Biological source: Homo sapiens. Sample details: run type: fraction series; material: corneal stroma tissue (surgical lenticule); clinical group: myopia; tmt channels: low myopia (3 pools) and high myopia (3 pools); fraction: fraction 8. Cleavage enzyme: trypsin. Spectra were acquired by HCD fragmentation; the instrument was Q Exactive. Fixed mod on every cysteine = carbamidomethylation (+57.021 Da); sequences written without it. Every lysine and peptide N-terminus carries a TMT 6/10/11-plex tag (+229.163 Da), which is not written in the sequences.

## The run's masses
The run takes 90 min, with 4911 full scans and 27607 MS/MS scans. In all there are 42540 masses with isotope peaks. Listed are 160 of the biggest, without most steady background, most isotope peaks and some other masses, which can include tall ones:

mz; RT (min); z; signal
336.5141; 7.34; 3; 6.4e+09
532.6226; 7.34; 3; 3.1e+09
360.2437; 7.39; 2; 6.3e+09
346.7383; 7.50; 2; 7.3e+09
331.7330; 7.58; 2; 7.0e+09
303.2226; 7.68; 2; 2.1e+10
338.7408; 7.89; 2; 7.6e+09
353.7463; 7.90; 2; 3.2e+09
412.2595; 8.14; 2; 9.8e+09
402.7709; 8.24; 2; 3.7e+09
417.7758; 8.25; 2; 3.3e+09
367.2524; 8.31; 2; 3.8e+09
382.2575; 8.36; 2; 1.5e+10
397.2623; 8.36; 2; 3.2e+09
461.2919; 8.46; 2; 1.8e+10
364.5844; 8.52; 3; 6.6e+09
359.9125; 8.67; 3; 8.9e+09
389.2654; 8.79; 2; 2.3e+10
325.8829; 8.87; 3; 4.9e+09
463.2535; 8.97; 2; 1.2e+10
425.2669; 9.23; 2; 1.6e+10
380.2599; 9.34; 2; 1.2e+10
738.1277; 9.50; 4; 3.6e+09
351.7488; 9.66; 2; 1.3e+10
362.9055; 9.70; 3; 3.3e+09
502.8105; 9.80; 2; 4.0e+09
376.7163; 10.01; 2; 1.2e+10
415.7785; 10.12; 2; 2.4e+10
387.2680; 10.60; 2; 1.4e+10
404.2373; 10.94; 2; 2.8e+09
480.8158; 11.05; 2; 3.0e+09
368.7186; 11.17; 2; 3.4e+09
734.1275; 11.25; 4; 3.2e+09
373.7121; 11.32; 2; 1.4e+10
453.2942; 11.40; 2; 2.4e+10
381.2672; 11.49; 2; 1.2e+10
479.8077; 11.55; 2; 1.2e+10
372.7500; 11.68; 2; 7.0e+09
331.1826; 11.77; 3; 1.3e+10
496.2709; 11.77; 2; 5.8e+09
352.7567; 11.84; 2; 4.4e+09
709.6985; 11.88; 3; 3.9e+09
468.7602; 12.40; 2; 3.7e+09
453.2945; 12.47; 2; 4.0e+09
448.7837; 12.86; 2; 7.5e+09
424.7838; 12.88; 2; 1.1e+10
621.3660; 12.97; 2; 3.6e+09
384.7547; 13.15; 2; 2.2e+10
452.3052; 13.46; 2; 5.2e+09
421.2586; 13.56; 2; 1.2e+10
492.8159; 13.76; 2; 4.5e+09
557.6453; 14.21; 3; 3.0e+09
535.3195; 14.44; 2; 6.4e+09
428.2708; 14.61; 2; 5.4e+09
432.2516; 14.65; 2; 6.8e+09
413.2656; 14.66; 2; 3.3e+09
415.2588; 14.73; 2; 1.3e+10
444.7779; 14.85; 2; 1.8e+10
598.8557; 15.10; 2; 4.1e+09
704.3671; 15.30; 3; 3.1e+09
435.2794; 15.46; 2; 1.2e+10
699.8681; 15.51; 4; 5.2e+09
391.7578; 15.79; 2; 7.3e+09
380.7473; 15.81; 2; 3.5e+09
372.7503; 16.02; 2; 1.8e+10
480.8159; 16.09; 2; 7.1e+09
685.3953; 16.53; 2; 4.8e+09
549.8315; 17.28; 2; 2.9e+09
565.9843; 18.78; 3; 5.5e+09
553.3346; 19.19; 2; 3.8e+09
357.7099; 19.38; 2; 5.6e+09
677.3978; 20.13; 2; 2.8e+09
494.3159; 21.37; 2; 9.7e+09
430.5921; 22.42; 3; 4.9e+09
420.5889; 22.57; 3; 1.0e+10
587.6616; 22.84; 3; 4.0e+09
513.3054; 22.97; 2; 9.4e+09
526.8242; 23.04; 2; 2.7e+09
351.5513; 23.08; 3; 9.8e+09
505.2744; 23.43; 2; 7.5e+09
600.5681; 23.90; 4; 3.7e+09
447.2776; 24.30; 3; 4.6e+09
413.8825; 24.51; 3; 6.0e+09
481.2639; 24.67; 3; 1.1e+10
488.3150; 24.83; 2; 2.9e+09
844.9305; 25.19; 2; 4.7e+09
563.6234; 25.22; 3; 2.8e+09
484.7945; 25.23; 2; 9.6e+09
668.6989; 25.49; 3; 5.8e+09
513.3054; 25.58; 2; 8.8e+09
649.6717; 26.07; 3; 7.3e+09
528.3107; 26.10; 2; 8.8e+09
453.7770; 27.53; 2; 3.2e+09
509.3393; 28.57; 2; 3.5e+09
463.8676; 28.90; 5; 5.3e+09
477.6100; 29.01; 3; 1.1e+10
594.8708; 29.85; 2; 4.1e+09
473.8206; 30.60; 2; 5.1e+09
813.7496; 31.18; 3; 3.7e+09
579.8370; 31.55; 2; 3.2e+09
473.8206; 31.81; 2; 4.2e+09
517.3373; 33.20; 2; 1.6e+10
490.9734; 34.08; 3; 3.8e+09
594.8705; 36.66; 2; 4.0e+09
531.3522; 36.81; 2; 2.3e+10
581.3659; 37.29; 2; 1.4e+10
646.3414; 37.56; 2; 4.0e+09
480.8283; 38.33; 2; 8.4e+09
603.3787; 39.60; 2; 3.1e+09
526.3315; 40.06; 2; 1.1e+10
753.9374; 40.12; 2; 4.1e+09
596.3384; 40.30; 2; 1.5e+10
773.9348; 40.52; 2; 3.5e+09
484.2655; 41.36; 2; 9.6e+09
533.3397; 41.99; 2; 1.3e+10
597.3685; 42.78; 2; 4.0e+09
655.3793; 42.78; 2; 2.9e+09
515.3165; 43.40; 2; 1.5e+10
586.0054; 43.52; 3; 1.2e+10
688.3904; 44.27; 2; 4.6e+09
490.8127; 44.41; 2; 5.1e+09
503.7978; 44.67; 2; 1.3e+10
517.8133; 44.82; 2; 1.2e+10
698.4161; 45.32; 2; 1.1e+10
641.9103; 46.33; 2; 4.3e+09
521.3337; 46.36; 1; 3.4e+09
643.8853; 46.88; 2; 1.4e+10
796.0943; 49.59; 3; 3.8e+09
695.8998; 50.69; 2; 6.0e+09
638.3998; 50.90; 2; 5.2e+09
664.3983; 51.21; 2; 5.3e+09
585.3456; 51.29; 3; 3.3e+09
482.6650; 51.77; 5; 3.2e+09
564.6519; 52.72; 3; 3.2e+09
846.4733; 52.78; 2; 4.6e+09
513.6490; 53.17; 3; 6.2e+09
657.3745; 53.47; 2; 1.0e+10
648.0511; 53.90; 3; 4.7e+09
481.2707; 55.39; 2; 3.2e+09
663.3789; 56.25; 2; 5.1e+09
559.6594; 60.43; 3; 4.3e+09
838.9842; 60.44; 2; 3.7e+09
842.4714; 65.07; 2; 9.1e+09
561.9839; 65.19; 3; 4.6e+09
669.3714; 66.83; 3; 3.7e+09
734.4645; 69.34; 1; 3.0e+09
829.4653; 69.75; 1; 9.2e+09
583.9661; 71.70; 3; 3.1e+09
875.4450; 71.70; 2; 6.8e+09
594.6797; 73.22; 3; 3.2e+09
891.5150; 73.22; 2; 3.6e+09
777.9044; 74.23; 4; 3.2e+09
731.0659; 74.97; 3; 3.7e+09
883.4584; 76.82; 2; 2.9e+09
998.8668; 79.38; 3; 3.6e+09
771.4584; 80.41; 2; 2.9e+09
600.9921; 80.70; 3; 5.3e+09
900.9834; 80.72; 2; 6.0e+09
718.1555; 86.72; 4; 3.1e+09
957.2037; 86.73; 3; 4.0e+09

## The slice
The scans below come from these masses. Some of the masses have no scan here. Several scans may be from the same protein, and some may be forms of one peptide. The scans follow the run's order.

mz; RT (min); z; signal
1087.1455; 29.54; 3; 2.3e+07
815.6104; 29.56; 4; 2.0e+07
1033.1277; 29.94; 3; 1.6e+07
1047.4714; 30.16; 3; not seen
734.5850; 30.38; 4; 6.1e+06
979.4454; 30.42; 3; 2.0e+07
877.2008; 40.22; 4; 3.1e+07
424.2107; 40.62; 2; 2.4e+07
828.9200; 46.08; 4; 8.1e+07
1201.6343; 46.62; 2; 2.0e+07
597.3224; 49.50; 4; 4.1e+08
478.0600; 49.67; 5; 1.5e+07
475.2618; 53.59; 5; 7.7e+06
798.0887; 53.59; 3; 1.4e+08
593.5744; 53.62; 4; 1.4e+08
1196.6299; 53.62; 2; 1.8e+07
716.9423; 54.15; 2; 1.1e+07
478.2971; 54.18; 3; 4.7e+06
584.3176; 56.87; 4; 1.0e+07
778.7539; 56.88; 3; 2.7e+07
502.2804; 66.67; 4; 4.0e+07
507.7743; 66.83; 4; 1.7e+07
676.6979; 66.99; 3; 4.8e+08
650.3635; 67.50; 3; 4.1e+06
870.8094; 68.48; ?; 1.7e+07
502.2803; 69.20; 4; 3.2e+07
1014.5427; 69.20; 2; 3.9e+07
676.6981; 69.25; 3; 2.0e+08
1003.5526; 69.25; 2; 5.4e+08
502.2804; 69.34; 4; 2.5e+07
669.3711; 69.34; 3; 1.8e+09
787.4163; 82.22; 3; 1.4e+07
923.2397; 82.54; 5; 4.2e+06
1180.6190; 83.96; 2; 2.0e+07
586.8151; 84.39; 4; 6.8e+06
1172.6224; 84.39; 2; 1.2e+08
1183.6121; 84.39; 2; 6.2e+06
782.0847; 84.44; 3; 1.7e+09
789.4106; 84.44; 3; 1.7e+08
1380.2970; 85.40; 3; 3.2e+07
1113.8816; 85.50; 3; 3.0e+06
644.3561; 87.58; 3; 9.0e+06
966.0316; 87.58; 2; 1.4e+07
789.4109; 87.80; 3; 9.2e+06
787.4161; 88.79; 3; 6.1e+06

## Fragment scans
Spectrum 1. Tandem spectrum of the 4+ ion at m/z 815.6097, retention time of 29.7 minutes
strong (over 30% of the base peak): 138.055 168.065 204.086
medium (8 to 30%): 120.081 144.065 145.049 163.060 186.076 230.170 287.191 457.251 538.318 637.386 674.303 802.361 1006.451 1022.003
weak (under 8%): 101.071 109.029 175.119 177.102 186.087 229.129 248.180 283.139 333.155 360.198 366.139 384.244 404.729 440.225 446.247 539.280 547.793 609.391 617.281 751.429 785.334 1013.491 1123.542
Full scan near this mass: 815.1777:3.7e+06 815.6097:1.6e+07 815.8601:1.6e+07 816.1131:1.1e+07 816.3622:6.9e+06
Call: GPPGVN(HexNAc2Hex5)GTQGFQGCPGQR (fairly high)
From: Collagen alpha-3(VI) chain (COL6A3, P12111)
Fragment assignments: 101.071 immonium Q | 120.081 immonium F | 138.055 HexNAc fragment oxonium | 144.065 HexNAc fragment oxonium | 168.065 HexNAc-2H2O oxonium | 175.119 y(1) | 186.076 HexNAc-H2O oxonium | 186.087 internal QG | 204.086 HexNAc oxonium | 229.129 y(4)++ | 230.170 cleaved tag | 283.139 internal PGQ | 287.191 b(1) | 333.155 internal QGF | 360.198 y(3) | 366.139 HexHexNAc oxonium | 384.244 b(2) | 440.225 y(4)-NH3 | 457.251 y(4) | 538.318 b(4) | 609.391 a(5) | 617.281 y(5) | 637.386 b(5) | 674.303 y(6) | 751.429 b(6) | 785.334 y(7)-NH3 | 802.361 y(7) | 1006.451 y(9) | 1022.003 Y0++ | 1123.542 Y1++

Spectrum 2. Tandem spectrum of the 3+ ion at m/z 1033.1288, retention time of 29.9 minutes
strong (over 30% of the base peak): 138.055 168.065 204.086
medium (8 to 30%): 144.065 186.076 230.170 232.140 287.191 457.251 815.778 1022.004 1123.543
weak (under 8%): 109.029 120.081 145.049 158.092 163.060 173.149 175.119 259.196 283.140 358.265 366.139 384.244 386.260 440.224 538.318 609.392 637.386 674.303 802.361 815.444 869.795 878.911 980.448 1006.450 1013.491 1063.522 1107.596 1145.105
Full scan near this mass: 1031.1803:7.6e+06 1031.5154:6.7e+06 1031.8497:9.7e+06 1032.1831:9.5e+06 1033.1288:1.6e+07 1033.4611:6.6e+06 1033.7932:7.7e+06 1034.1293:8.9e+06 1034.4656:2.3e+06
Call: GPPGVN(HexNAc2Hex4)GTQGFQGCPGQR (fairly high)
From: Collagen alpha-3(VI) chain (COL6A3, P12111)
Fragment assignments: 120.081 immonium F | 138.055 HexNAc fragment oxonium | 144.065 HexNAc fragment oxonium | 158.092 y(1)-NH3 | 168.065 HexNAc-2H2O oxonium | 175.119 y(1) | 186.076 HexNAc-H2O oxonium | 204.086 HexNAc oxonium | 230.170 cleaved tag | 259.196 a(1) | 283.140 internal PGQ | 287.191 b(1) | 366.139 HexHexNAc oxonium | 384.244 b(2) | 440.224 y(4)-NH3 | 457.251 y(4) | 538.318 b(4) | 609.392 a(5) | 637.386 b(5) | 674.303 y(6) | 802.361 y(7) | 878.911 y(17)++ | 1006.450 y(9) | 1022.004 Y0++ | 1123.543 Y1++

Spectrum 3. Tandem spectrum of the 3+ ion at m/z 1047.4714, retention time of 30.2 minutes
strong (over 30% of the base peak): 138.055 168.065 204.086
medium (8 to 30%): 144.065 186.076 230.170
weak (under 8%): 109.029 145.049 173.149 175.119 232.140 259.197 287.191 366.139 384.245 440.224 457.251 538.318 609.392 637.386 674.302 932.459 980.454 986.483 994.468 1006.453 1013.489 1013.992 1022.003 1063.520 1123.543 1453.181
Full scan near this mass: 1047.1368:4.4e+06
Call: GPPGVN(HexNAc3Hex3)GTQGFQGCPGQR at M+2 (fairly high)
From: Collagen alpha-3(VI) chain (COL6A3, P12111)
Fragment assignments: 138.055 HexNAc fragment oxonium | 144.065 HexNAc fragment oxonium | 168.065 HexNAc-2H2O oxonium | 175.119 y(1) | 186.076 HexNAc-H2O oxonium | 204.086 HexNAc oxonium | 230.170 cleaved tag | 259.197 a(1) | 287.191 b(1) | 366.139 HexHexNAc oxonium | 384.245 b(2) | 440.224 y(4)-NH3 | 457.251 y(4) | 538.318 b(4) | 609.392 a(5) | 637.386 b(5) | 674.302 y(6) | 1006.453 y(9) | 1022.003 Y0++ | 1123.543 Y1++

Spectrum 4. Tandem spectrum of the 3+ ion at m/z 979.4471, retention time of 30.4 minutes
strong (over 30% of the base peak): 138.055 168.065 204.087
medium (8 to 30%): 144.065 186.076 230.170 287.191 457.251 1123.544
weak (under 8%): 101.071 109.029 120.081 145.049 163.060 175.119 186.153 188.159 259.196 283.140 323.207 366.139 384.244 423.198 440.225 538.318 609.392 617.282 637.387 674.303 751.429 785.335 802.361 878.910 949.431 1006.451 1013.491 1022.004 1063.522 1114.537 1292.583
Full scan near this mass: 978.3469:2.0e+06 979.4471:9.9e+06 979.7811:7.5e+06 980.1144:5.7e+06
Call: GPPGVN(HexNAc2Hex3)GTQGFQGCPGQR at M+1 (fairly high)
From: Collagen alpha-3(VI) chain (COL6A3, P12111)
Fragment assignments: 101.071 immonium Q | 120.081 immonium F | 138.055 HexNAc fragment oxonium | 144.065 HexNAc fragment oxonium | 168.065 HexNAc-2H2O oxonium | 175.119 y(1) | 186.076 HexNAc-H2O oxonium | 204.087 HexNAc oxonium | 230.170 cleaved tag | 259.196 a(1) | 283.140 internal PGQ | 287.191 b(1) | 366.139 HexHexNAc oxonium | 384.244 b(2) | 440.225 y(4)-NH3 | 457.251 y(4) | 538.318 b(4) | 609.392 a(5) | 617.282 y(5) | 637.387 b(5) | 674.303 y(6) | 751.429 b(6) | 785.335 y(7)-NH3 | 802.361 y(7) | 878.910 y(17)++ | 949.431 y(8) | 1006.451 y(9) | 1022.004 Y0++ | 1123.544 Y1++ | 1292.583 y(12)

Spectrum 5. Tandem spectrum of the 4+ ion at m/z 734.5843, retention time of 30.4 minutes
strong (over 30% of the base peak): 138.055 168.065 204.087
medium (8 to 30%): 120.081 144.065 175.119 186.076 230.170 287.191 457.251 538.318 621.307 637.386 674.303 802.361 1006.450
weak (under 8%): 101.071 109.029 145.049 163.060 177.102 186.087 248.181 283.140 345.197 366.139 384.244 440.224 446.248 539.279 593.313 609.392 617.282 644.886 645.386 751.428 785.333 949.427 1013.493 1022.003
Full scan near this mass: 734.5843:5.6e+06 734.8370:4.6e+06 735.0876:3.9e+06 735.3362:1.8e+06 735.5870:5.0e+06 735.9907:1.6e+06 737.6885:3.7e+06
Call: not identified

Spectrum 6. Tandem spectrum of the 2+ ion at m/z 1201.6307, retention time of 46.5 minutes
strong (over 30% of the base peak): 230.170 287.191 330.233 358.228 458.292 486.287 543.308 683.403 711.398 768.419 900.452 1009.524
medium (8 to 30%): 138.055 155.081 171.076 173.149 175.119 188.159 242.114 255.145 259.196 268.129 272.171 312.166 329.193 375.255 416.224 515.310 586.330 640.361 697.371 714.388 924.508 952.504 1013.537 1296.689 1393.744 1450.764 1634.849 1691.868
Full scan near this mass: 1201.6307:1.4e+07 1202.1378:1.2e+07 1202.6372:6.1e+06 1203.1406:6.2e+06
Call: GAQGPAGP(ox)AGPP(ox)GLIGEQGISGPR (medium)
From: Collagen alpha-3(VI) chain (COL6A3, P12111), if the peptide is right
Fragment assignments: 155.081 internal GP | 171.076 internal GP(ox) | 175.119 y(1) | 230.170 cleaved tag | 242.114 internal AGP(ox) | 255.145 y(2)-NH3 | 259.196 a(1) | 268.129 internal GPP(ox) | 272.171 y(2) | 287.191 b(1) | 312.166 y(3)-NH3 | 329.193 y(3) | 330.233 a(2) | 358.228 b(2) | 416.224 y(4) | 458.292 a(3) | 486.287 b(3) | 515.310 a(4) | 543.308 b(4) | 586.330 y(6) | 640.361 b(5) | 683.403 a(6) | 697.371 y(14)++ | 711.398 b(6) | 714.388 y(7) | 768.419 b(7) | 900.452 y(9) | 924.508 a(9) | 952.504 b(9) | 1009.524 b(10) | 1013.537 y(10) | 1296.689 y(13) | 1393.744 y(14) | 1450.764 y(15) | 1634.849 y(17) | 1691.868 y(18)

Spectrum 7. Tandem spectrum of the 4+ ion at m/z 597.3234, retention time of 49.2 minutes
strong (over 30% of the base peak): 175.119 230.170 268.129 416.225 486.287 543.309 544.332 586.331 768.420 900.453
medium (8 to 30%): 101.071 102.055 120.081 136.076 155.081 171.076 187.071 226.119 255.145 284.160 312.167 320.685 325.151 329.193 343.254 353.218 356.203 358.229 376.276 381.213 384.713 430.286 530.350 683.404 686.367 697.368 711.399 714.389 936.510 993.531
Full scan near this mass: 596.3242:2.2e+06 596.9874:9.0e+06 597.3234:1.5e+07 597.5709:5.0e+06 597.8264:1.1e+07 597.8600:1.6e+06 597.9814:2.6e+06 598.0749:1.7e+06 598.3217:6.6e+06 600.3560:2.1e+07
Call: GAQGPAGPAGPP(ox)GLIGEQGISGPR (medium)
From: Collagen alpha-3(VI) chain (COL6A3, P12111), if the peptide is right
Fragment assignments: 101.071 immonium Q | 102.055 immonium E | 155.081 internal GP | 171.076 internal P(ox)G | 175.119 y(1) | 187.071 internal GE | 226.119 internal GPA | 230.170 cleaved tag | 255.145 y(2)-NH3 | 268.129 internal GPP(ox) | 284.160 internal P(ox)GL | 312.167 y(3)-NH3 | 325.151 internal GPP(ox)G | 329.193 y(3) | 358.229 b(2) | 381.213 internal PP(ox)GL | 416.225 y(4) | 486.287 b(3) | 543.309 b(4) | 586.331 y(6) | 683.404 a(6) | 711.399 b(6) | 714.389 y(7) | 768.420 b(7) | 900.453 y(9) | 936.510 b(9) | 993.531 b(10)

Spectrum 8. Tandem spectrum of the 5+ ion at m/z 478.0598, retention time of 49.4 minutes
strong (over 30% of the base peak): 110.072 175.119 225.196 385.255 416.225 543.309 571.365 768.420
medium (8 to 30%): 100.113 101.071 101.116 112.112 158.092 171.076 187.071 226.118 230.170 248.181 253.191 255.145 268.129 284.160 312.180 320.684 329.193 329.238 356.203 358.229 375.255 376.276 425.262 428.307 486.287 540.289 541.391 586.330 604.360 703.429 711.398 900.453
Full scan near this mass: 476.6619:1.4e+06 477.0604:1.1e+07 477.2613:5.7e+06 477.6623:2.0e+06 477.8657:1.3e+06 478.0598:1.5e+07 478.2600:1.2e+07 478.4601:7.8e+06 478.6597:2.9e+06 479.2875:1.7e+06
Call: GAQGPAGPAGPP(ox)GLIGEQGISGPR (very low)
From: Collagen alpha-3(VI) chain (COL6A3, P12111), if the peptide is right
Fragment assignments: 101.071 immonium Q | 158.092 y(1)-NH3 | 175.119 y(1) | 226.118 internal GPA | 230.170 cleaved tag | 255.145 y(2)-NH3 | 268.129 internal GPP(ox) | 284.160 internal P(ox)GL | 329.193 y(3) | 358.229 b(2) | 416.225 y(4) | 486.287 b(3) | 543.309 b(4) | 586.330 y(6) | 711.398 b(6) | 768.420 b(7) | 900.453 y(9)

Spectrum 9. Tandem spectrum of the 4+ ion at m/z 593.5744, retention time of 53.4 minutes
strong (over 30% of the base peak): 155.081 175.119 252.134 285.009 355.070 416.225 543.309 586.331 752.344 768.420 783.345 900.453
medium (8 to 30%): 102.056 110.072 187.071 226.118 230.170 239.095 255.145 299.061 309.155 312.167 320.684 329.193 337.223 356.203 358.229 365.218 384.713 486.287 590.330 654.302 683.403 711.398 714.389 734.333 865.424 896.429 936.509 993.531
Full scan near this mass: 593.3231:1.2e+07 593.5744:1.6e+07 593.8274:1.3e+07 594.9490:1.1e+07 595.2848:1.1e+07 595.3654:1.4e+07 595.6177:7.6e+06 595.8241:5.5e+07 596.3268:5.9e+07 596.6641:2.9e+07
Call: GAQGPAGPAGPPGLIGEQGISGPR at M+1 (high)
From: Collagen alpha-3(VI) chain (COL6A3, P12111)
Fragment assignments: 102.056 immonium E | 155.081 internal GP | 175.119 y(1) | 187.071 internal GE | 226.118 internal GPA | 230.170 cleaved tag | 252.134 internal GPP | 255.145 y(2)-NH3 | 309.155 internal GPPG | 312.167 y(3)-NH3 | 329.193 y(3) | 358.229 b(2) | 365.218 internal PPGL | 416.225 y(4) | 486.287 b(3) | 543.309 b(4) | 586.331 y(6) | 683.403 a(6) | 711.398 b(6) | 714.389 y(7) | 768.420 b(7) | 900.453 y(9) | 936.509 b(9) | 993.531 b(10)

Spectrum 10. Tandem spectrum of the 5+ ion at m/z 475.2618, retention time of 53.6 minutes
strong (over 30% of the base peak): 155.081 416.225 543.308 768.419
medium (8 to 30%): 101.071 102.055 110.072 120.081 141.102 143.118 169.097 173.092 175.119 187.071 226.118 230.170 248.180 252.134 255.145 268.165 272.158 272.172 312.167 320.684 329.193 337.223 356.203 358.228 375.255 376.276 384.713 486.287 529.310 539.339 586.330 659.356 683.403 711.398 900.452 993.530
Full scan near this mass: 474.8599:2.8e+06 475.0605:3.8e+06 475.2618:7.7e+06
Call: GAQGPAGPAGPPGLIGEQGISGPR at M+2 (high)
From: Collagen alpha-3(VI) chain (COL6A3, P12111)
Fragment assignments: 101.071 immonium Q | 102.055 immonium E | 141.102 internal PA-CO | 155.081 internal GP | 169.097 internal PA | 175.119 y(1) | 187.071 internal GE | 226.118 internal GPA | 230.170 cleaved tag | 252.134 internal GPP | 255.145 y(2)-NH3 | 268.165 internal PGL | 272.172 y(2) | 312.167 y(3)-NH3 | 329.193 y(3) | 358.228 b(2) | 416.225 y(4) | 486.287 b(3) | 529.310 y(5) | 543.308 b(4) | 586.330 y(6) | 683.403 a(6) | 711.398 b(6) | 768.419 b(7) | 900.452 y(9) | 993.530 b(10)

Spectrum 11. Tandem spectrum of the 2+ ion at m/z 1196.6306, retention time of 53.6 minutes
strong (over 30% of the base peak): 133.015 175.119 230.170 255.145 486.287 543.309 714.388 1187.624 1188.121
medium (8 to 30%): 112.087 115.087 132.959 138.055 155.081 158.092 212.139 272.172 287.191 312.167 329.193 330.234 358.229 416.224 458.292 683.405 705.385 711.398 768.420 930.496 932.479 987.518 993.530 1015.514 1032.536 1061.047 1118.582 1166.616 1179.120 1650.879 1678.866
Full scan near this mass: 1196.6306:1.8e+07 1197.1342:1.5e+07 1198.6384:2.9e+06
Call: GAQGPAGPAGPPGLIGEQGISGPR with a sodium ion in place of a proton (+21.982 Da) (unlocalised) (fairly high)
From: Collagen alpha-3(VI) chain (COL6A3, P12111)
Fragment assignments: 112.087 immonium R-NH3 | 155.081 internal GP | 158.092 y(1)-NH3 | 175.119 y(1) | 230.170 cleaved tag | 255.145 y(2)-NH3 | 272.172 y(2) | 287.191 b(1) | 312.167 y(3)-NH3 | 329.193 y(3) | 330.234 a(2) | 358.229 b(2) | 416.224 y(4) | 458.292 a(3) | 486.287 b(3) | 543.309 b(4) | 683.405 a(6) | 711.398 b(6) | 714.388 y(7) | 768.420 b(7) | 993.530 b(10) | 1188.121 prec-NH3++ | 1650.879 a(17) | 1678.866 b(17)

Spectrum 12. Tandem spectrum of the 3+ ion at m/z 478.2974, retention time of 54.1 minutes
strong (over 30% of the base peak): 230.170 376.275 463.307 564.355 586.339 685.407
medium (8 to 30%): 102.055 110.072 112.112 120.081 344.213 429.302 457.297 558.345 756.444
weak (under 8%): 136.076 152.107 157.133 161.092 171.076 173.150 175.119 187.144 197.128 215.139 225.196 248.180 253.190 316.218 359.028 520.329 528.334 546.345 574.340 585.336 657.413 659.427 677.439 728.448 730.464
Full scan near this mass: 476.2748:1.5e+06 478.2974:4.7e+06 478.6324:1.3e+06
Call: NLQ(deam)VALTSK (high)
From: Collagen alpha-3(VI) chain (COL6A3, P12111)
Fragment assignments: 187.144 internal LT-CO | 197.128 internal LT-H2O | 215.139 internal LT | 230.170 cleaved tag | 316.218 a(1) | 344.213 b(1) | 376.275 y(1) | 429.302 a(2) | 457.297 b(2) | 463.307 y(2) | 546.345 y(3)-H2O | 558.345 a(3) | 564.355 y(3) | 586.339 b(3) | 657.413 a(4) | 659.427 y(4)-H2O | 677.439 y(4) | 685.407 b(4) | 728.448 a(5) | 730.464 y(5)-H2O | 756.444 b(5)

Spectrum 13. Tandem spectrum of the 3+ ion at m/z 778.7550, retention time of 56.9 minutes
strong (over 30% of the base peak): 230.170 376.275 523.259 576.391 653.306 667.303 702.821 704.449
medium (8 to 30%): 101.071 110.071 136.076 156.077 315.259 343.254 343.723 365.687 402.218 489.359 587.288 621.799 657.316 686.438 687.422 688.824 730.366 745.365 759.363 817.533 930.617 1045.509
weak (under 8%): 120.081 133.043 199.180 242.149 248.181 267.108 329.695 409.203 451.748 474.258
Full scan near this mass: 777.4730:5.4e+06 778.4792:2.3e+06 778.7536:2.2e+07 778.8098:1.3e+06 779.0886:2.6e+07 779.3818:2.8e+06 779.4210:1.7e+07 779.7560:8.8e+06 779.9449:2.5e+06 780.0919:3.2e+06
Call: GN(deam)RGDSIDQCALIQSIK (high)
From: Collagen alpha-3(VI) chain (COL6A3, P12111)
Fragment assignments: 101.071 immonium Q | 133.043 immonium C(cam) | 230.170 cleaved tag | 242.149 internal IQ | 343.723 y(4)-H2O++ | 365.687 b(5)++ | 376.275 y(1) | 402.218 b(2) | 409.203 b(6)++ | 489.359 y(2) | 523.259 b(8)++ | 576.391 y(3) | 587.288 b(9)++ | 667.303 b(10)++ | 686.438 y(4)-H2O | 687.422 y(4)-NH3 | 702.821 b(11)++ | 704.449 y(4) | 730.366 b(5) | 759.363 b(12)++ | 817.533 y(5) | 930.617 y(6) | 1045.509 b(8)

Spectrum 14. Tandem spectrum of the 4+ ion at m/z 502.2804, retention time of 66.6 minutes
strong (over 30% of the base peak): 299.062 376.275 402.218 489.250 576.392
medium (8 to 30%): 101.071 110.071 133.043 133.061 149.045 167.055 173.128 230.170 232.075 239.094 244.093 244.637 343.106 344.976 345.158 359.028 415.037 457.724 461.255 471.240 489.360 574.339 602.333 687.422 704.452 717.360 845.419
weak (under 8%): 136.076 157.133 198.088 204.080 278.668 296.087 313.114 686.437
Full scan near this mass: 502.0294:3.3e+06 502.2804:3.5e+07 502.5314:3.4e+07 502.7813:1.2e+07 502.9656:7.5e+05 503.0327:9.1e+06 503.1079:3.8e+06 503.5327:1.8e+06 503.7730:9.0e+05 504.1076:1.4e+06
Compared with scan 13, the neutral mass is about 328.15 Da lighter. Shared peaks include that scan's y(1), y(2), y(3) and y(4). Shifted by that mass: scan 13's b(5) to 402.218 (b(2) here), b(8) to 717.360 (b(5) here).
Call: GDSIDQCALIQSIK (high)
From: Collagen alpha-3(VI) chain (COL6A3, P12111)
Fragment assignments: 101.071 immonium Q | 133.043 immonium C(cam) | 204.080 internal CA-CO | 230.170 cleaved tag | 232.075 internal CA | 244.093 internal DQ | 345.158 internal CAL | 376.275 y(1) | 402.218 b(2) | 461.255 a(3) | 471.240 b(3)-H2O | 489.250 b(3) | 489.360 y(2) | 574.339 a(4) | 576.392 y(3) | 602.333 b(4) | 686.437 y(4)-H2O | 687.422 y(4)-NH3 | 704.452 y(4) | 717.360 b(5) | 845.419 b(6)

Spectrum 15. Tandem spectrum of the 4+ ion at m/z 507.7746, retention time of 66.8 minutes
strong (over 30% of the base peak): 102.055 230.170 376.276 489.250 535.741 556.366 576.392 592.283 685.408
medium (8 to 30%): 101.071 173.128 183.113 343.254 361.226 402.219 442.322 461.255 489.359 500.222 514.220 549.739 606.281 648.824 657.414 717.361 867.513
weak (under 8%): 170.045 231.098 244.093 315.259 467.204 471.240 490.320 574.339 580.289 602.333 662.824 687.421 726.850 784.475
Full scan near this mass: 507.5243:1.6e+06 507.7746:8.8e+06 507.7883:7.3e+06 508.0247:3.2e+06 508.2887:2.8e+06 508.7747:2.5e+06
Call: GDSIDQCALIQSIK and a sodium ion in place of a proton (+21.982 Da), position not fixed by the fragments (low)
From: Collagen alpha-3(VI) chain (COL6A3, P12111), if the peptide is right
Fragment assignments: 101.071 immonium Q | 230.170 cleaved tag | 376.276 y(1) | 402.219 b(2) | 461.255 a(3) | 471.240 b(3)-H2O | 489.250 b(3) | 489.359 y(2) | 574.339 a(4) | 576.392 y(3) | 602.333 b(4) | 687.421 y(4)-NH3

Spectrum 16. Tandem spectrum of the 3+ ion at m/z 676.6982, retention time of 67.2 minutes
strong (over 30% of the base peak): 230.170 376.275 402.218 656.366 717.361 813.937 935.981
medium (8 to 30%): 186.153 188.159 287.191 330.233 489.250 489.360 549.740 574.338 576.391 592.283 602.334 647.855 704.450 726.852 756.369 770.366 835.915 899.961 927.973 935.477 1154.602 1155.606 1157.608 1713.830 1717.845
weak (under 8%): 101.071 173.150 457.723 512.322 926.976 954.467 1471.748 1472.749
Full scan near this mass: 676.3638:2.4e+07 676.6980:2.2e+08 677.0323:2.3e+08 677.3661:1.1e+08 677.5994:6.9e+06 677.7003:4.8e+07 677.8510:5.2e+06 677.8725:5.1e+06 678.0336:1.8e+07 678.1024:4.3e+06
Call: unknown

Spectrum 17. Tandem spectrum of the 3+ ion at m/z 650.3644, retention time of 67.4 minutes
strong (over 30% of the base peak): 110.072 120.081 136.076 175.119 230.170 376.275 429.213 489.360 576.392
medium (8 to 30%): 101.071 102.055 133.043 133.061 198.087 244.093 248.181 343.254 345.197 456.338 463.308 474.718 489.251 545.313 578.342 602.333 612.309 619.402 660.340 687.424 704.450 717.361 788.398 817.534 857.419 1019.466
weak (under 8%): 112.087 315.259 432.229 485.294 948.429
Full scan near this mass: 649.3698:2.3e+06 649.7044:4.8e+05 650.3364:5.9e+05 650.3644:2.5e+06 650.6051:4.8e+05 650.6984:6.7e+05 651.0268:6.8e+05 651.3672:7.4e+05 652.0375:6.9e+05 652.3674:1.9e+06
Against scan 14, this peptide measures about 57.02 Da lighter. The peaks in common include scan 14's y(1), y(2), y(3) and y(4). Shifted by that mass: that scan's b(2) to 345.197 (b(1) here), b(3) to 432.229 (b(2) here), b(4) to 545.313 (b(3) here), b(5) to 660.340 (b(4) here), b(6) to 788.398 (b(5) here).
Call: DSIDQCALIQSIK (high)
From: Collagen alpha-3(VI) chain (COL6A3, P12111)
Fragment assignments: 101.071 immonium Q | 133.043 immonium C(cam) | 230.170 cleaved tag | 345.197 b(1) | 376.275 y(1) | 432.229 b(2) | 489.360 y(2) | 545.313 b(3) | 576.392 y(3) | 660.340 b(4) | 687.424 y(4)-NH3 | 704.450 y(4) | 788.398 b(5) | 817.534 y(5) | 948.429 b(6) | 1019.466 b(7)

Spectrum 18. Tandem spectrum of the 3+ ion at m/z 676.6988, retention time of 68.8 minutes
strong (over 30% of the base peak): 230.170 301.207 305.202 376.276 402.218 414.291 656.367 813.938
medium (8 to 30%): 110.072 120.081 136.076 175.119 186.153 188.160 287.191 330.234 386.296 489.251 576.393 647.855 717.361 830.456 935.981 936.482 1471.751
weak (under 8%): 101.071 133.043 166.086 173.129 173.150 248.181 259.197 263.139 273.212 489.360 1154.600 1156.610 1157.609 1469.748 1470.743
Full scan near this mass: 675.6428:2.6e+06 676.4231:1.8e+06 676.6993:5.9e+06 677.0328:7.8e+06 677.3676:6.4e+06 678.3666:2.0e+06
Call: no peptide assigned

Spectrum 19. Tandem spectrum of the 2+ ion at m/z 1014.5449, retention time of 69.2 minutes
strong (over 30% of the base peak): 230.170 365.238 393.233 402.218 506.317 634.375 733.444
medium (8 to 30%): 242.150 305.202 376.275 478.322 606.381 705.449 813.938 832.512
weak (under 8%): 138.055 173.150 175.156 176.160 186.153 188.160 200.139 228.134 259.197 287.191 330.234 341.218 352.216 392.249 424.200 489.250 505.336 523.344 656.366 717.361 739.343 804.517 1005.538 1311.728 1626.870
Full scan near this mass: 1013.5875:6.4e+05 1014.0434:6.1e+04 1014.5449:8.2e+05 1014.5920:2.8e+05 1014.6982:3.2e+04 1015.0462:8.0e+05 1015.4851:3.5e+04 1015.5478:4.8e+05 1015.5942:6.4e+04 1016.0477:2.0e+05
Call: unknown

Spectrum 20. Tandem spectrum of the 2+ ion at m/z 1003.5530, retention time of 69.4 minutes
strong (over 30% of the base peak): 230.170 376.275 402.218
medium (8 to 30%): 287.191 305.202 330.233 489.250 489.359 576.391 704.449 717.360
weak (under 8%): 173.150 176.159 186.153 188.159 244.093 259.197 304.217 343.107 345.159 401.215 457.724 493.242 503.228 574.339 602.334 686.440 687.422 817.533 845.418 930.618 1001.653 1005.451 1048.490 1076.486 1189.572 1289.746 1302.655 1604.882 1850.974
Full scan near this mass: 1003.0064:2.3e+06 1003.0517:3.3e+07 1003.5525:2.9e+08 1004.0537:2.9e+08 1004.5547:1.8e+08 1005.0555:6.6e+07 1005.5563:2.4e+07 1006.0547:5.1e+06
The same neutral mass as scan 14, at another charge, but 3 min later. The peaks in common include scan 14's b(3), b(4), b(5), b(6), y(1), y(2), y(3) and y(4).
Call: GDSIDQCALIQSIK (high)
From: Collagen alpha-3(VI) chain (COL6A3, P12111)
Fragment assignments: 230.170 cleaved tag | 244.093 internal DQ | 259.197 a(1) | 287.191 b(1) | 345.159 internal CAL | 376.275 y(1) | 402.218 b(2) | 489.250 b(3) | 489.359 y(2) | 574.339 a(4) | 576.391 y(3) | 602.334 b(4) | 686.440 y(4)-H2O | 687.422 y(4)-NH3 | 704.449 y(4) | 717.360 b(5) | 817.533 y(5) | 845.418 b(6) | 930.618 y(6) | 1001.653 y(7) | 1005.451 b(7) | 1048.490 a(8) | 1076.486 b(8) | 1189.572 b(9) | 1289.746 y(9) | 1302.655 b(10) | 1604.882 y(12)

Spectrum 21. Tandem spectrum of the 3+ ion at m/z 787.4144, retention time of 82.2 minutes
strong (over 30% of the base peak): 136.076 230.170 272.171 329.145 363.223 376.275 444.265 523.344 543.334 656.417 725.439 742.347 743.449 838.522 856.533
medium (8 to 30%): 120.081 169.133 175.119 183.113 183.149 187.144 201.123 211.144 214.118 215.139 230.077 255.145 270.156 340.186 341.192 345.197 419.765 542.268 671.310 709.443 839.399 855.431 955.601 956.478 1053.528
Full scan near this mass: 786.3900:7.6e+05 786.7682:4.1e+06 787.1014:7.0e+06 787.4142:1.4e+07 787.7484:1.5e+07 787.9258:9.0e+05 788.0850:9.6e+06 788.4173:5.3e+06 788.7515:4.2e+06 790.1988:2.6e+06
Call: no peptide assigned

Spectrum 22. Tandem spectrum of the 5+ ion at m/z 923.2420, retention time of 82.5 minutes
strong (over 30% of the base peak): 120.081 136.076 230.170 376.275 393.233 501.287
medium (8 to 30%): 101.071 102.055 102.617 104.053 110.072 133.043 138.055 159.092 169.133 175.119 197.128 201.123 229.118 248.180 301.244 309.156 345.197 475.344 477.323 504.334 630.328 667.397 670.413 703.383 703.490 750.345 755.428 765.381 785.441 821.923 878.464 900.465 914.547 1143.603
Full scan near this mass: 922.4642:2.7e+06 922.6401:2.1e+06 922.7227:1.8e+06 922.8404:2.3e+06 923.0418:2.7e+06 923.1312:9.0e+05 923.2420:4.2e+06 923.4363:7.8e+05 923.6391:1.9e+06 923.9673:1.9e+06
Call: DKCPCCYGPLECPVFPTELAFALDTSEGVNQDTFGR at M+3 (low)
From: Collagen alpha-3(VI) chain (COL6A3, P12111), if the peptide is right
Fragment assignments: 101.071 immonium Q | 102.055 immonium E | 120.081 immonium F | 133.043 immonium C(cam) | 136.076 immonium Y | 175.119 y(1) | 230.170 cleaved tag | 345.197 b(1) | 750.345 b(8)++

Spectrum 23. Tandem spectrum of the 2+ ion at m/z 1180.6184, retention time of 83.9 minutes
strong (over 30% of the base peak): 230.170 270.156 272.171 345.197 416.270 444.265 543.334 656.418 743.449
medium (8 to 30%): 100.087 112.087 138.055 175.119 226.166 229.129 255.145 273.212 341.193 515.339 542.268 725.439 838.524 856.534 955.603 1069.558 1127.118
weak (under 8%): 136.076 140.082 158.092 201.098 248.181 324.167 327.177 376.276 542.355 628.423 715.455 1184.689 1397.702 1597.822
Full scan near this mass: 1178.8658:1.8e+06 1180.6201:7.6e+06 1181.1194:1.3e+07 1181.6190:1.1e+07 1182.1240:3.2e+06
Call: none found

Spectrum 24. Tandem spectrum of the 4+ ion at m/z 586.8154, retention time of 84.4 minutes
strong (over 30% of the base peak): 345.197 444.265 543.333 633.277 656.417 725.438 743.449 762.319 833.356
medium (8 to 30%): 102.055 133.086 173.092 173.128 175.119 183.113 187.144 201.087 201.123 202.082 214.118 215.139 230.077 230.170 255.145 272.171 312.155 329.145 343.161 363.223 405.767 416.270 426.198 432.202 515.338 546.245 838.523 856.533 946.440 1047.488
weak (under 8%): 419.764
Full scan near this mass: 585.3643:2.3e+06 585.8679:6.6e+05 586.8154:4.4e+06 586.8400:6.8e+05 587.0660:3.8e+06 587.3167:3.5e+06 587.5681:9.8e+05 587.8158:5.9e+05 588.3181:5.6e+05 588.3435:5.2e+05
Call: DVVLSIVNDLTIAESNCPR (high)
From: Collagen alpha-3(VI) chain (COL6A3, P12111)
Fragment assignments: 102.055 immonium E | 173.092 internal AE-CO | 173.128 internal LS-CO | 175.119 y(1) | 183.113 internal LS-H2O | 187.144 internal LT-CO | 201.087 internal AE | 201.123 internal LS | 202.082 internal SN | 214.118 internal VN | 215.139 internal LT | 230.077 internal ND | 230.170 cleaved tag | 255.145 y(2)-NH3 | 272.171 y(2) | 329.145 internal VND | 343.161 internal NDL | 345.197 b(1) | 416.270 a(2) | 432.202 y(3) | 444.265 b(2) | 515.338 a(3) | 543.333 b(3) | 546.245 y(4) | 633.277 y(5) | 656.417 b(4) | 725.438 b(5)-H2O | 743.449 b(5) | 762.319 y(6) | 833.356 y(7) | 838.523 b(6)-H2O | 856.533 b(6) | 946.440 y(8) | 1047.488 y(9)

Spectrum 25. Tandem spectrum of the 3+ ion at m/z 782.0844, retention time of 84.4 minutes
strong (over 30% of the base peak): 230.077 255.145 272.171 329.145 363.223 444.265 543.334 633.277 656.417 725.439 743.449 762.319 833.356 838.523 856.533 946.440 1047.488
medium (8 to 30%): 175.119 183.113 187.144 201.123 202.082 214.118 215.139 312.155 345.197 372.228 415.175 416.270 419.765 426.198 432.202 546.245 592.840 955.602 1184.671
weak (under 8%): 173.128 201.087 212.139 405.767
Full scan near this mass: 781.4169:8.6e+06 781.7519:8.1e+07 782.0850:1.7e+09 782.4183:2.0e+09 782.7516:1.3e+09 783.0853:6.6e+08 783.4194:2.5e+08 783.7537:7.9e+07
Same neutral mass as scan 24, in a different charge state and at about the same time. The peaks in common include that scan's y(2), y(3), y(4), y(5), y(6), y(7), y(8) and y(9).
Call: DVVLSIVNDLTIAESNCPR (high)
From: Collagen alpha-3(VI) chain (COL6A3, P12111)
Fragment assignments: 173.128 internal LS-CO | 175.119 y(1) | 183.113 internal LS-H2O | 187.144 internal LT-CO | 201.087 internal AE | 201.123 internal LS | 202.082 internal SN | 214.118 internal VN | 215.139 internal LT | 230.077 internal ND | 255.145 y(2)-NH3 | 272.171 y(2) | 329.145 internal VND | 345.197 b(1) | 415.175 y(3)-NH3 | 416.270 a(2) | 432.202 y(3) | 444.265 b(2) | 543.334 b(3) | 546.245 y(4) | 633.277 y(5) | 656.417 b(4) | 725.439 b(5)-H2O | 743.449 b(5) | 762.319 y(6) | 833.356 y(7) | 838.523 b(6)-H2O | 856.533 b(6) | 946.440 y(8) | 955.602 b(7) | 1047.488 y(9) | 1184.671 b(9)

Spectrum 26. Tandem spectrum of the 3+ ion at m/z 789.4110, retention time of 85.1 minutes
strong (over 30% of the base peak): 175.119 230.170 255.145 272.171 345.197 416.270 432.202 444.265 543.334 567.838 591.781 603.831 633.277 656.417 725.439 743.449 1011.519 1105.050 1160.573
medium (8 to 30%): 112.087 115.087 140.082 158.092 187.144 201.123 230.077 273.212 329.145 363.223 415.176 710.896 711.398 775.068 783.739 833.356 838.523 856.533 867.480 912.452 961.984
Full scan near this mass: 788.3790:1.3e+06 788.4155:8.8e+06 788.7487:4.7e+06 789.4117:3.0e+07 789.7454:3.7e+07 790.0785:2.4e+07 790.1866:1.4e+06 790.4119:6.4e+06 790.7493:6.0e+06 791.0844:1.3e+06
Relative to scan 24, the neutral mass is about 21.98 Da heavier. Shared peaks include scan 24's b(4), b(5), b(6), y(1), y(2), y(3), y(5) and y(7).
Call: DVVLSIVNDLTIAESNCPR with a sodium ion in place of a proton (+21.982 Da); the site is not settled (fairly high)
From: Collagen alpha-3(VI) chain (COL6A3, P12111)
Fragment assignments: 112.087 immonium R-NH3 | 158.092 y(1)-NH3 | 175.119 y(1) | 201.123 internal LS | 230.170 cleaved tag | 255.145 y(2)-NH3 | 272.171 y(2) | 345.197 b(1) | 415.176 y(3)-NH3 | 416.270 a(2) | 432.202 y(3) | 444.265 b(2) | 543.334 b(3) | 633.277 y(5) | 656.417 b(4) | 725.439 b(5)-H2O | 743.449 b(5) | 783.739 prec-NH3+++ | 833.356 y(7) | 838.523 b(6)-H2O | 856.533 b(6) | 912.452 y(16)++ | 961.984 y(17)++ | 1011.519 y(18)++ | 1160.573 y(10)

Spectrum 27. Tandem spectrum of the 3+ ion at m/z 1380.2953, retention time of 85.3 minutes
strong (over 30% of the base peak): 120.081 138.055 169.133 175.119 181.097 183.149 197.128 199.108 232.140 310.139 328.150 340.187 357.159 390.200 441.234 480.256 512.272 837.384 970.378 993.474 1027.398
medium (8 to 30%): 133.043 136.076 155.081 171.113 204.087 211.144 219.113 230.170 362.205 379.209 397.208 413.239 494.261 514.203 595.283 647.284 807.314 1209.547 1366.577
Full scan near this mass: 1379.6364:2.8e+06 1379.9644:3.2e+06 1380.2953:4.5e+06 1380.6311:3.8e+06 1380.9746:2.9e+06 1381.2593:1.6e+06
Call: CPCCYGPLECPVFPTELAFALDTSEGVNQDTFGR at M+2 (fairly high)
From: Collagen alpha-3(VI) chain (COL6A3, P12111)
Fragment assignments: 120.081 immonium F | 133.043 immonium C(cam) | 136.076 immonium Y | 155.081 internal GP | 169.133 internal PV-CO | 171.113 internal PT-CO | 175.119 y(1) | 181.097 internal PT-H2O | 183.149 internal PL-CO | 197.128 internal PV | 199.108 internal PT | 211.144 internal PL | 219.113 internal AF | 230.170 cleaved tag | 232.140 y(2) | 310.139 internal PTE-H2O | 328.150 internal PTE | 340.187 internal PLE | 357.159 internal CPV | 362.205 a(1) | 379.209 y(3) | 390.200 b(1) | 397.208 internal GPLE | 441.234 internal PTEL | 480.256 y(4) | 512.272 internal PTELA | 595.283 y(5) | 647.284 b(3) | 807.314 b(4) | 837.384 y(7) | 970.378 b(5) | 993.474 y(9) | 1027.398 b(6) | 1209.547 y(11) | 1366.577 b(9)

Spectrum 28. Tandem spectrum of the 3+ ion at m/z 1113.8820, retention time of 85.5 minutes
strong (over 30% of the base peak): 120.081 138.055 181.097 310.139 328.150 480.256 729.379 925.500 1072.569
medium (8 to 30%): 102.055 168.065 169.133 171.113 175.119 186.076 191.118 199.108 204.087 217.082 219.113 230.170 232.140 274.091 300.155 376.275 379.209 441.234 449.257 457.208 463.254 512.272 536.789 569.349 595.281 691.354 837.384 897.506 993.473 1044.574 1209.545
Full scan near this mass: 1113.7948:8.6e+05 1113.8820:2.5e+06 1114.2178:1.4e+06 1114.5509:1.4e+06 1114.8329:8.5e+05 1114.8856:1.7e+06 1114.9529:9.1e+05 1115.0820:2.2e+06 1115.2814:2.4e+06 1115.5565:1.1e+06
Call: PLECPVFPTELAFALDTSEGVNQDTFGR (fairly high)
From: Collagen alpha-3(VI) chain (COL6A3, P12111)
Fragment assignments: 102.055 immonium E | 120.081 immonium F | 171.113 internal PT-CO | 175.119 y(1) | 181.097 internal PT-H2O | 191.118 internal AF-CO | 199.108 internal PT | 217.082 internal DT | 219.113 internal AF | 230.170 cleaved tag | 232.140 y(2) | 300.155 internal ALD | 310.139 internal PTE-H2O | 328.150 internal PTE | 379.209 y(3) | 441.234 internal PTEL | 480.256 y(4) | 512.272 internal PTELA | 569.349 b(3) | 595.281 y(5) | 729.379 b(4) | 837.384 y(7) | 897.506 a(6) | 925.500 b(6) | 993.473 y(9) | 1044.574 a(7) | 1072.569 b(7) | 1209.545 y(11)

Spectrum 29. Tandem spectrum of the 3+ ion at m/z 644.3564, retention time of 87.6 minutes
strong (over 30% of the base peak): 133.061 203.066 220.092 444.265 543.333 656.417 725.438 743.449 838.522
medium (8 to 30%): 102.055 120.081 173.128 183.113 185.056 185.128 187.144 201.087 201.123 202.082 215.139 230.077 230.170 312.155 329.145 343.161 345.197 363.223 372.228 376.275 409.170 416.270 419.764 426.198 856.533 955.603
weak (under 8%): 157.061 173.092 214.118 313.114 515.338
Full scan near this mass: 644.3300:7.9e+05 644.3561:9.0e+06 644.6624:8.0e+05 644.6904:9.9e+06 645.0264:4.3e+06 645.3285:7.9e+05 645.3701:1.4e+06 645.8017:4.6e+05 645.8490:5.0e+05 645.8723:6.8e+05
Against scan 25, the neutral mass is about 413.18 Da lighter. The peaks in common include scan 25's b(1), b(2), b(3), b(4), b(5), b(6) and b(7). Moved by the same mass: that scan's y(4) to 133.061 (y(1) here), y(5) to 220.092 (y(2) here).
Call: DVVLSIVNDLTIAESN (high)
From: Collagen alpha-3(VI) chain (COL6A3, P12111)
Fragment assignments: 102.055 immonium E | 133.061 y(1) | 173.092 internal AE-CO | 173.128 internal LS-CO | 183.113 internal LS-H2O | 185.128 internal IA | 187.144 internal LT-CO | 201.087 internal AE | 201.123 internal LS | 202.082 y(2)-H2O | 203.066 y(2)-NH3 | 214.118 internal VN | 215.139 internal LT | 220.092 y(2) | 230.077 internal ND | 230.170 cleaved tag | 329.145 internal VND | 343.161 internal NDL | 345.197 b(1) | 416.270 a(2) | 444.265 b(2) | 515.338 a(3) | 543.333 b(3) | 656.417 b(4) | 725.438 b(5)-H2O | 743.449 b(5) | 838.522 b(6)-H2O | 856.533 b(6) | 955.603 b(7)

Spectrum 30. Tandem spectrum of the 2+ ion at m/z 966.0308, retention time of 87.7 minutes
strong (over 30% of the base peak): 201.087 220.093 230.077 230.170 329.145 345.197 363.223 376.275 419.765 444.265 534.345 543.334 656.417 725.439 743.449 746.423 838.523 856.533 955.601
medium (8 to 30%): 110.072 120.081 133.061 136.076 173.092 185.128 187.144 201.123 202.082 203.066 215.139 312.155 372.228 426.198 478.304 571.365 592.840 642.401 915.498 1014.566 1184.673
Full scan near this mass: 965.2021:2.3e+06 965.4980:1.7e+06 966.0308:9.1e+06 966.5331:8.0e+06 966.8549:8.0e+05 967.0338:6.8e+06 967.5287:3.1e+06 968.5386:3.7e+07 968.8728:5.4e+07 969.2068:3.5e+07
Same neutral mass as scan 29, at another charge and at about the same time. Recurring here: scan 29's b(2), b(3), b(4), b(5), b(6), b(7), y(1) and y(2).
Call: DVVLSIVNDLTIAESN (high)
From: Collagen alpha-3(VI) chain (COL6A3, P12111)
Fragment assignments: 133.061 y(1) | 173.092 internal AE-CO | 185.128 internal IA | 187.144 internal LT-CO | 201.087 internal AE | 201.123 internal LS | 202.082 y(2)-H2O | 203.066 y(2)-NH3 | 215.139 internal LT | 220.093 y(2) | 230.077 internal ND | 230.170 cleaved tag | 329.145 internal VND | 345.197 b(1) | 444.265 b(2) | 543.334 b(3) | 656.417 b(4) | 725.439 b(5)-H2O | 743.449 b(5) | 838.523 b(6)-H2O | 856.533 b(6) | 955.601 b(7) | 1184.673 b(9)

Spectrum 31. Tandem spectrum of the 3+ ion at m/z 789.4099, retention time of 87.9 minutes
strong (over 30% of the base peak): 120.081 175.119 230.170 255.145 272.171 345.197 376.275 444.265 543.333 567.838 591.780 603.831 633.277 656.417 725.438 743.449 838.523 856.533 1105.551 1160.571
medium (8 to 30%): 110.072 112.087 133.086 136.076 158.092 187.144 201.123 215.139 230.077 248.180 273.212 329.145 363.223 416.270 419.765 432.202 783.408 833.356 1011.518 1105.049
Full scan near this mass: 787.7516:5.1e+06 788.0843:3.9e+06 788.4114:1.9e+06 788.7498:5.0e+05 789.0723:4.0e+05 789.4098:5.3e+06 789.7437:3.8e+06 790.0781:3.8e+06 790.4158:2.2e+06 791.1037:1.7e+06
The same precursor as scan 26, but 3 min later. Shared peaks include that scan's b(6), y(1), y(2), y(3), y(5), y(7), y(10) and y(18)++.
Call: DVVLSIVNDLTIAESNCPR, carrying a sodium ion in place of a proton (+21.982 Da) at an undetermined site (fairly high)
From: Collagen alpha-3(VI) chain (COL6A3, P12111)
Fragment assignments: 112.087 immonium R-NH3 | 158.092 y(1)-NH3 | 175.119 y(1) | 187.144 internal LT-CO | 201.123 internal LS | 215.139 internal LT | 230.170 cleaved tag | 255.145 y(2)-NH3 | 272.171 y(2) | 345.197 b(1) | 416.270 a(2) | 432.202 y(3) | 444.265 b(2) | 543.333 b(3) | 633.277 y(5) | 656.417 b(4) | 725.438 b(5)-H2O | 743.449 b(5) | 783.408 prec-H2O+++ | 833.356 y(7) | 838.523 b(6)-H2O | 856.533 b(6) | 1011.518 y(18)++ | 1160.571 y(10)

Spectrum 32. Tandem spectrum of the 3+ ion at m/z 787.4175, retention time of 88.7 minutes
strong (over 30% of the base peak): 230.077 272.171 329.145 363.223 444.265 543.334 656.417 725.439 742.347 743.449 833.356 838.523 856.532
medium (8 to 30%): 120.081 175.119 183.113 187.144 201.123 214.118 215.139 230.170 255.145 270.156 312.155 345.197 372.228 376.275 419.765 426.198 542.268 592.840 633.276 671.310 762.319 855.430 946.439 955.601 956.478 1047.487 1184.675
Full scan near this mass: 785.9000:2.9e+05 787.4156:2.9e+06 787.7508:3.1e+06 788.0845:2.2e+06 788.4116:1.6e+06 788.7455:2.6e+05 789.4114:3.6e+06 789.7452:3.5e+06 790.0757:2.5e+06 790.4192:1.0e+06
Call: not identified

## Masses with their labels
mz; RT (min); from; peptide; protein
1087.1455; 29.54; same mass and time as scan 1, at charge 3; GPPGVN(HexNAc2Hex5)GTQGFQGCPGQR; COL6A3
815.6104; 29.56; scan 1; GPPGVN(HexNAc2Hex5)GTQGFQGCPGQR; COL6A3
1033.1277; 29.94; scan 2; GPPGVN(HexNAc2Hex4)GTQGFQGCPGQR; COL6A3
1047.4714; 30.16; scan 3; GPPGVN(HexNAc3Hex3)GTQGFQGCPGQR at M+2; COL6A3
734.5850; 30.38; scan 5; unknown; -
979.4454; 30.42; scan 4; GPPGVN(HexNAc2Hex3)GTQGFQGCPGQR at M+1; COL6A3
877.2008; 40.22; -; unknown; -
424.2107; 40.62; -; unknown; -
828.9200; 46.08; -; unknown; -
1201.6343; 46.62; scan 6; GAQGPAGP(ox)AGPP(ox)GLIGEQGISGPR (uncertain); COL6A3, if the peptide is right
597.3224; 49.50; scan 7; GAQGPAGPAGPP(ox)GLIGEQGISGPR (uncertain); COL6A3, if the peptide is right
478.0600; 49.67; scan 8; GAQGPAGPAGPP(ox)GLIGEQGISGPR (only a guess); COL6A3, if the peptide is right
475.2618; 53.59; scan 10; GAQGPAGPAGPPGLIGEQGISGPR at M+2; COL6A3
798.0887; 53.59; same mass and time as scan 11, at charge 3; GAQGPAGPAGPPGLIGEQGISGPR + a sodium ion in place of a proton (+21.982 Da) (site open); COL6A3
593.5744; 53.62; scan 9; GAQGPAGPAGPPGLIGEQGISGPR at M+1; COL6A3
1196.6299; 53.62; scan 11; GAQGPAGPAGPPGLIGEQGISGPR + a sodium ion in place of a proton (+21.982 Da) (site open); COL6A3
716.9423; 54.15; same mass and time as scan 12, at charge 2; NLQ(deam)VALTSK; COL6A3
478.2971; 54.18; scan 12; NLQ(deam)VALTSK; COL6A3
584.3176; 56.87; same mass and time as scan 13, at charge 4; GN(deam)RGDSIDQCALIQSIK; COL6A3
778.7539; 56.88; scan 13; GN(deam)RGDSIDQCALIQSIK; COL6A3
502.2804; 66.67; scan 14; GDSIDQCALIQSIK; COL6A3
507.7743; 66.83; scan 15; GDSIDQCALIQSIK, carrying a sodium ion in place of a proton (+21.982 Da) at an undetermined site (only a guess); COL6A3, if the peptide is right
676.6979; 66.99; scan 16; unknown; -
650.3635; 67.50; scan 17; DSIDQCALIQSIK; COL6A3
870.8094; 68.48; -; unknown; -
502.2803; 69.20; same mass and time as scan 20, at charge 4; GDSIDQCALIQSIK; COL6A3
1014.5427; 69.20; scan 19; unknown; -
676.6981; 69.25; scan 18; unknown; -
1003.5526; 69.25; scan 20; GDSIDQCALIQSIK; COL6A3
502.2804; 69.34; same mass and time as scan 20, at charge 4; GDSIDQCALIQSIK; COL6A3
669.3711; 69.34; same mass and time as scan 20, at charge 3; GDSIDQCALIQSIK; COL6A3
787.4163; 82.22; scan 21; unknown; -
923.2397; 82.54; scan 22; DKCPCCYGPLECPVFPTELAFALDTSEGVNQDTFGR at M+3 (uncertain); COL6A3, if the peptide is right
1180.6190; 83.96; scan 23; unknown; -
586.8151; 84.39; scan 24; DVVLSIVNDLTIAESNCPR; COL6A3
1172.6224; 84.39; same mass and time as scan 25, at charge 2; DVVLSIVNDLTIAESNCPR; COL6A3
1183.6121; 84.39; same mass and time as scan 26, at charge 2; DVVLSIVNDLTIAESNCPR with a sodium ion in place of a proton (+21.982 Da); the site is not settled; COL6A3
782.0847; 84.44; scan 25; DVVLSIVNDLTIAESNCPR; COL6A3
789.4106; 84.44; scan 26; DVVLSIVNDLTIAESNCPR + a sodium ion in place of a proton (+21.982 Da) (site open); COL6A3
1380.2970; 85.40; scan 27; CPCCYGPLECPVFPTELAFALDTSEGVNQDTFGR at M+2; COL6A3
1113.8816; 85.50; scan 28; PLECPVFPTELAFALDTSEGVNQDTFGR; COL6A3
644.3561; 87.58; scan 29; DVVLSIVNDLTIAESN; COL6A3
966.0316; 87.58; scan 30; DVVLSIVNDLTIAESN; COL6A3
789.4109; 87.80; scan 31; DVVLSIVNDLTIAESNCPR plus a sodium ion in place of a proton (+21.982 Da), site not determined; COL6A3
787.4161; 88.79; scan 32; unknown; -

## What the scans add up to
- Scans 1, 2, 3, 4, 9, 10, 11, 12, 13, 14, 17, 20, 24, 25, 26, 27, 28, 29, 30 and 31: 10 peptides of Collagen alpha-3(VI) chain (COL6A3, P12111). These scans cover residues 2074-2091, 2228-2251, 2368-2384, 2387-2420, 2423-2441 and 2475-2483 of its 3177 residues. Scans 6, 7, 8, 15 and 22 may belong here too.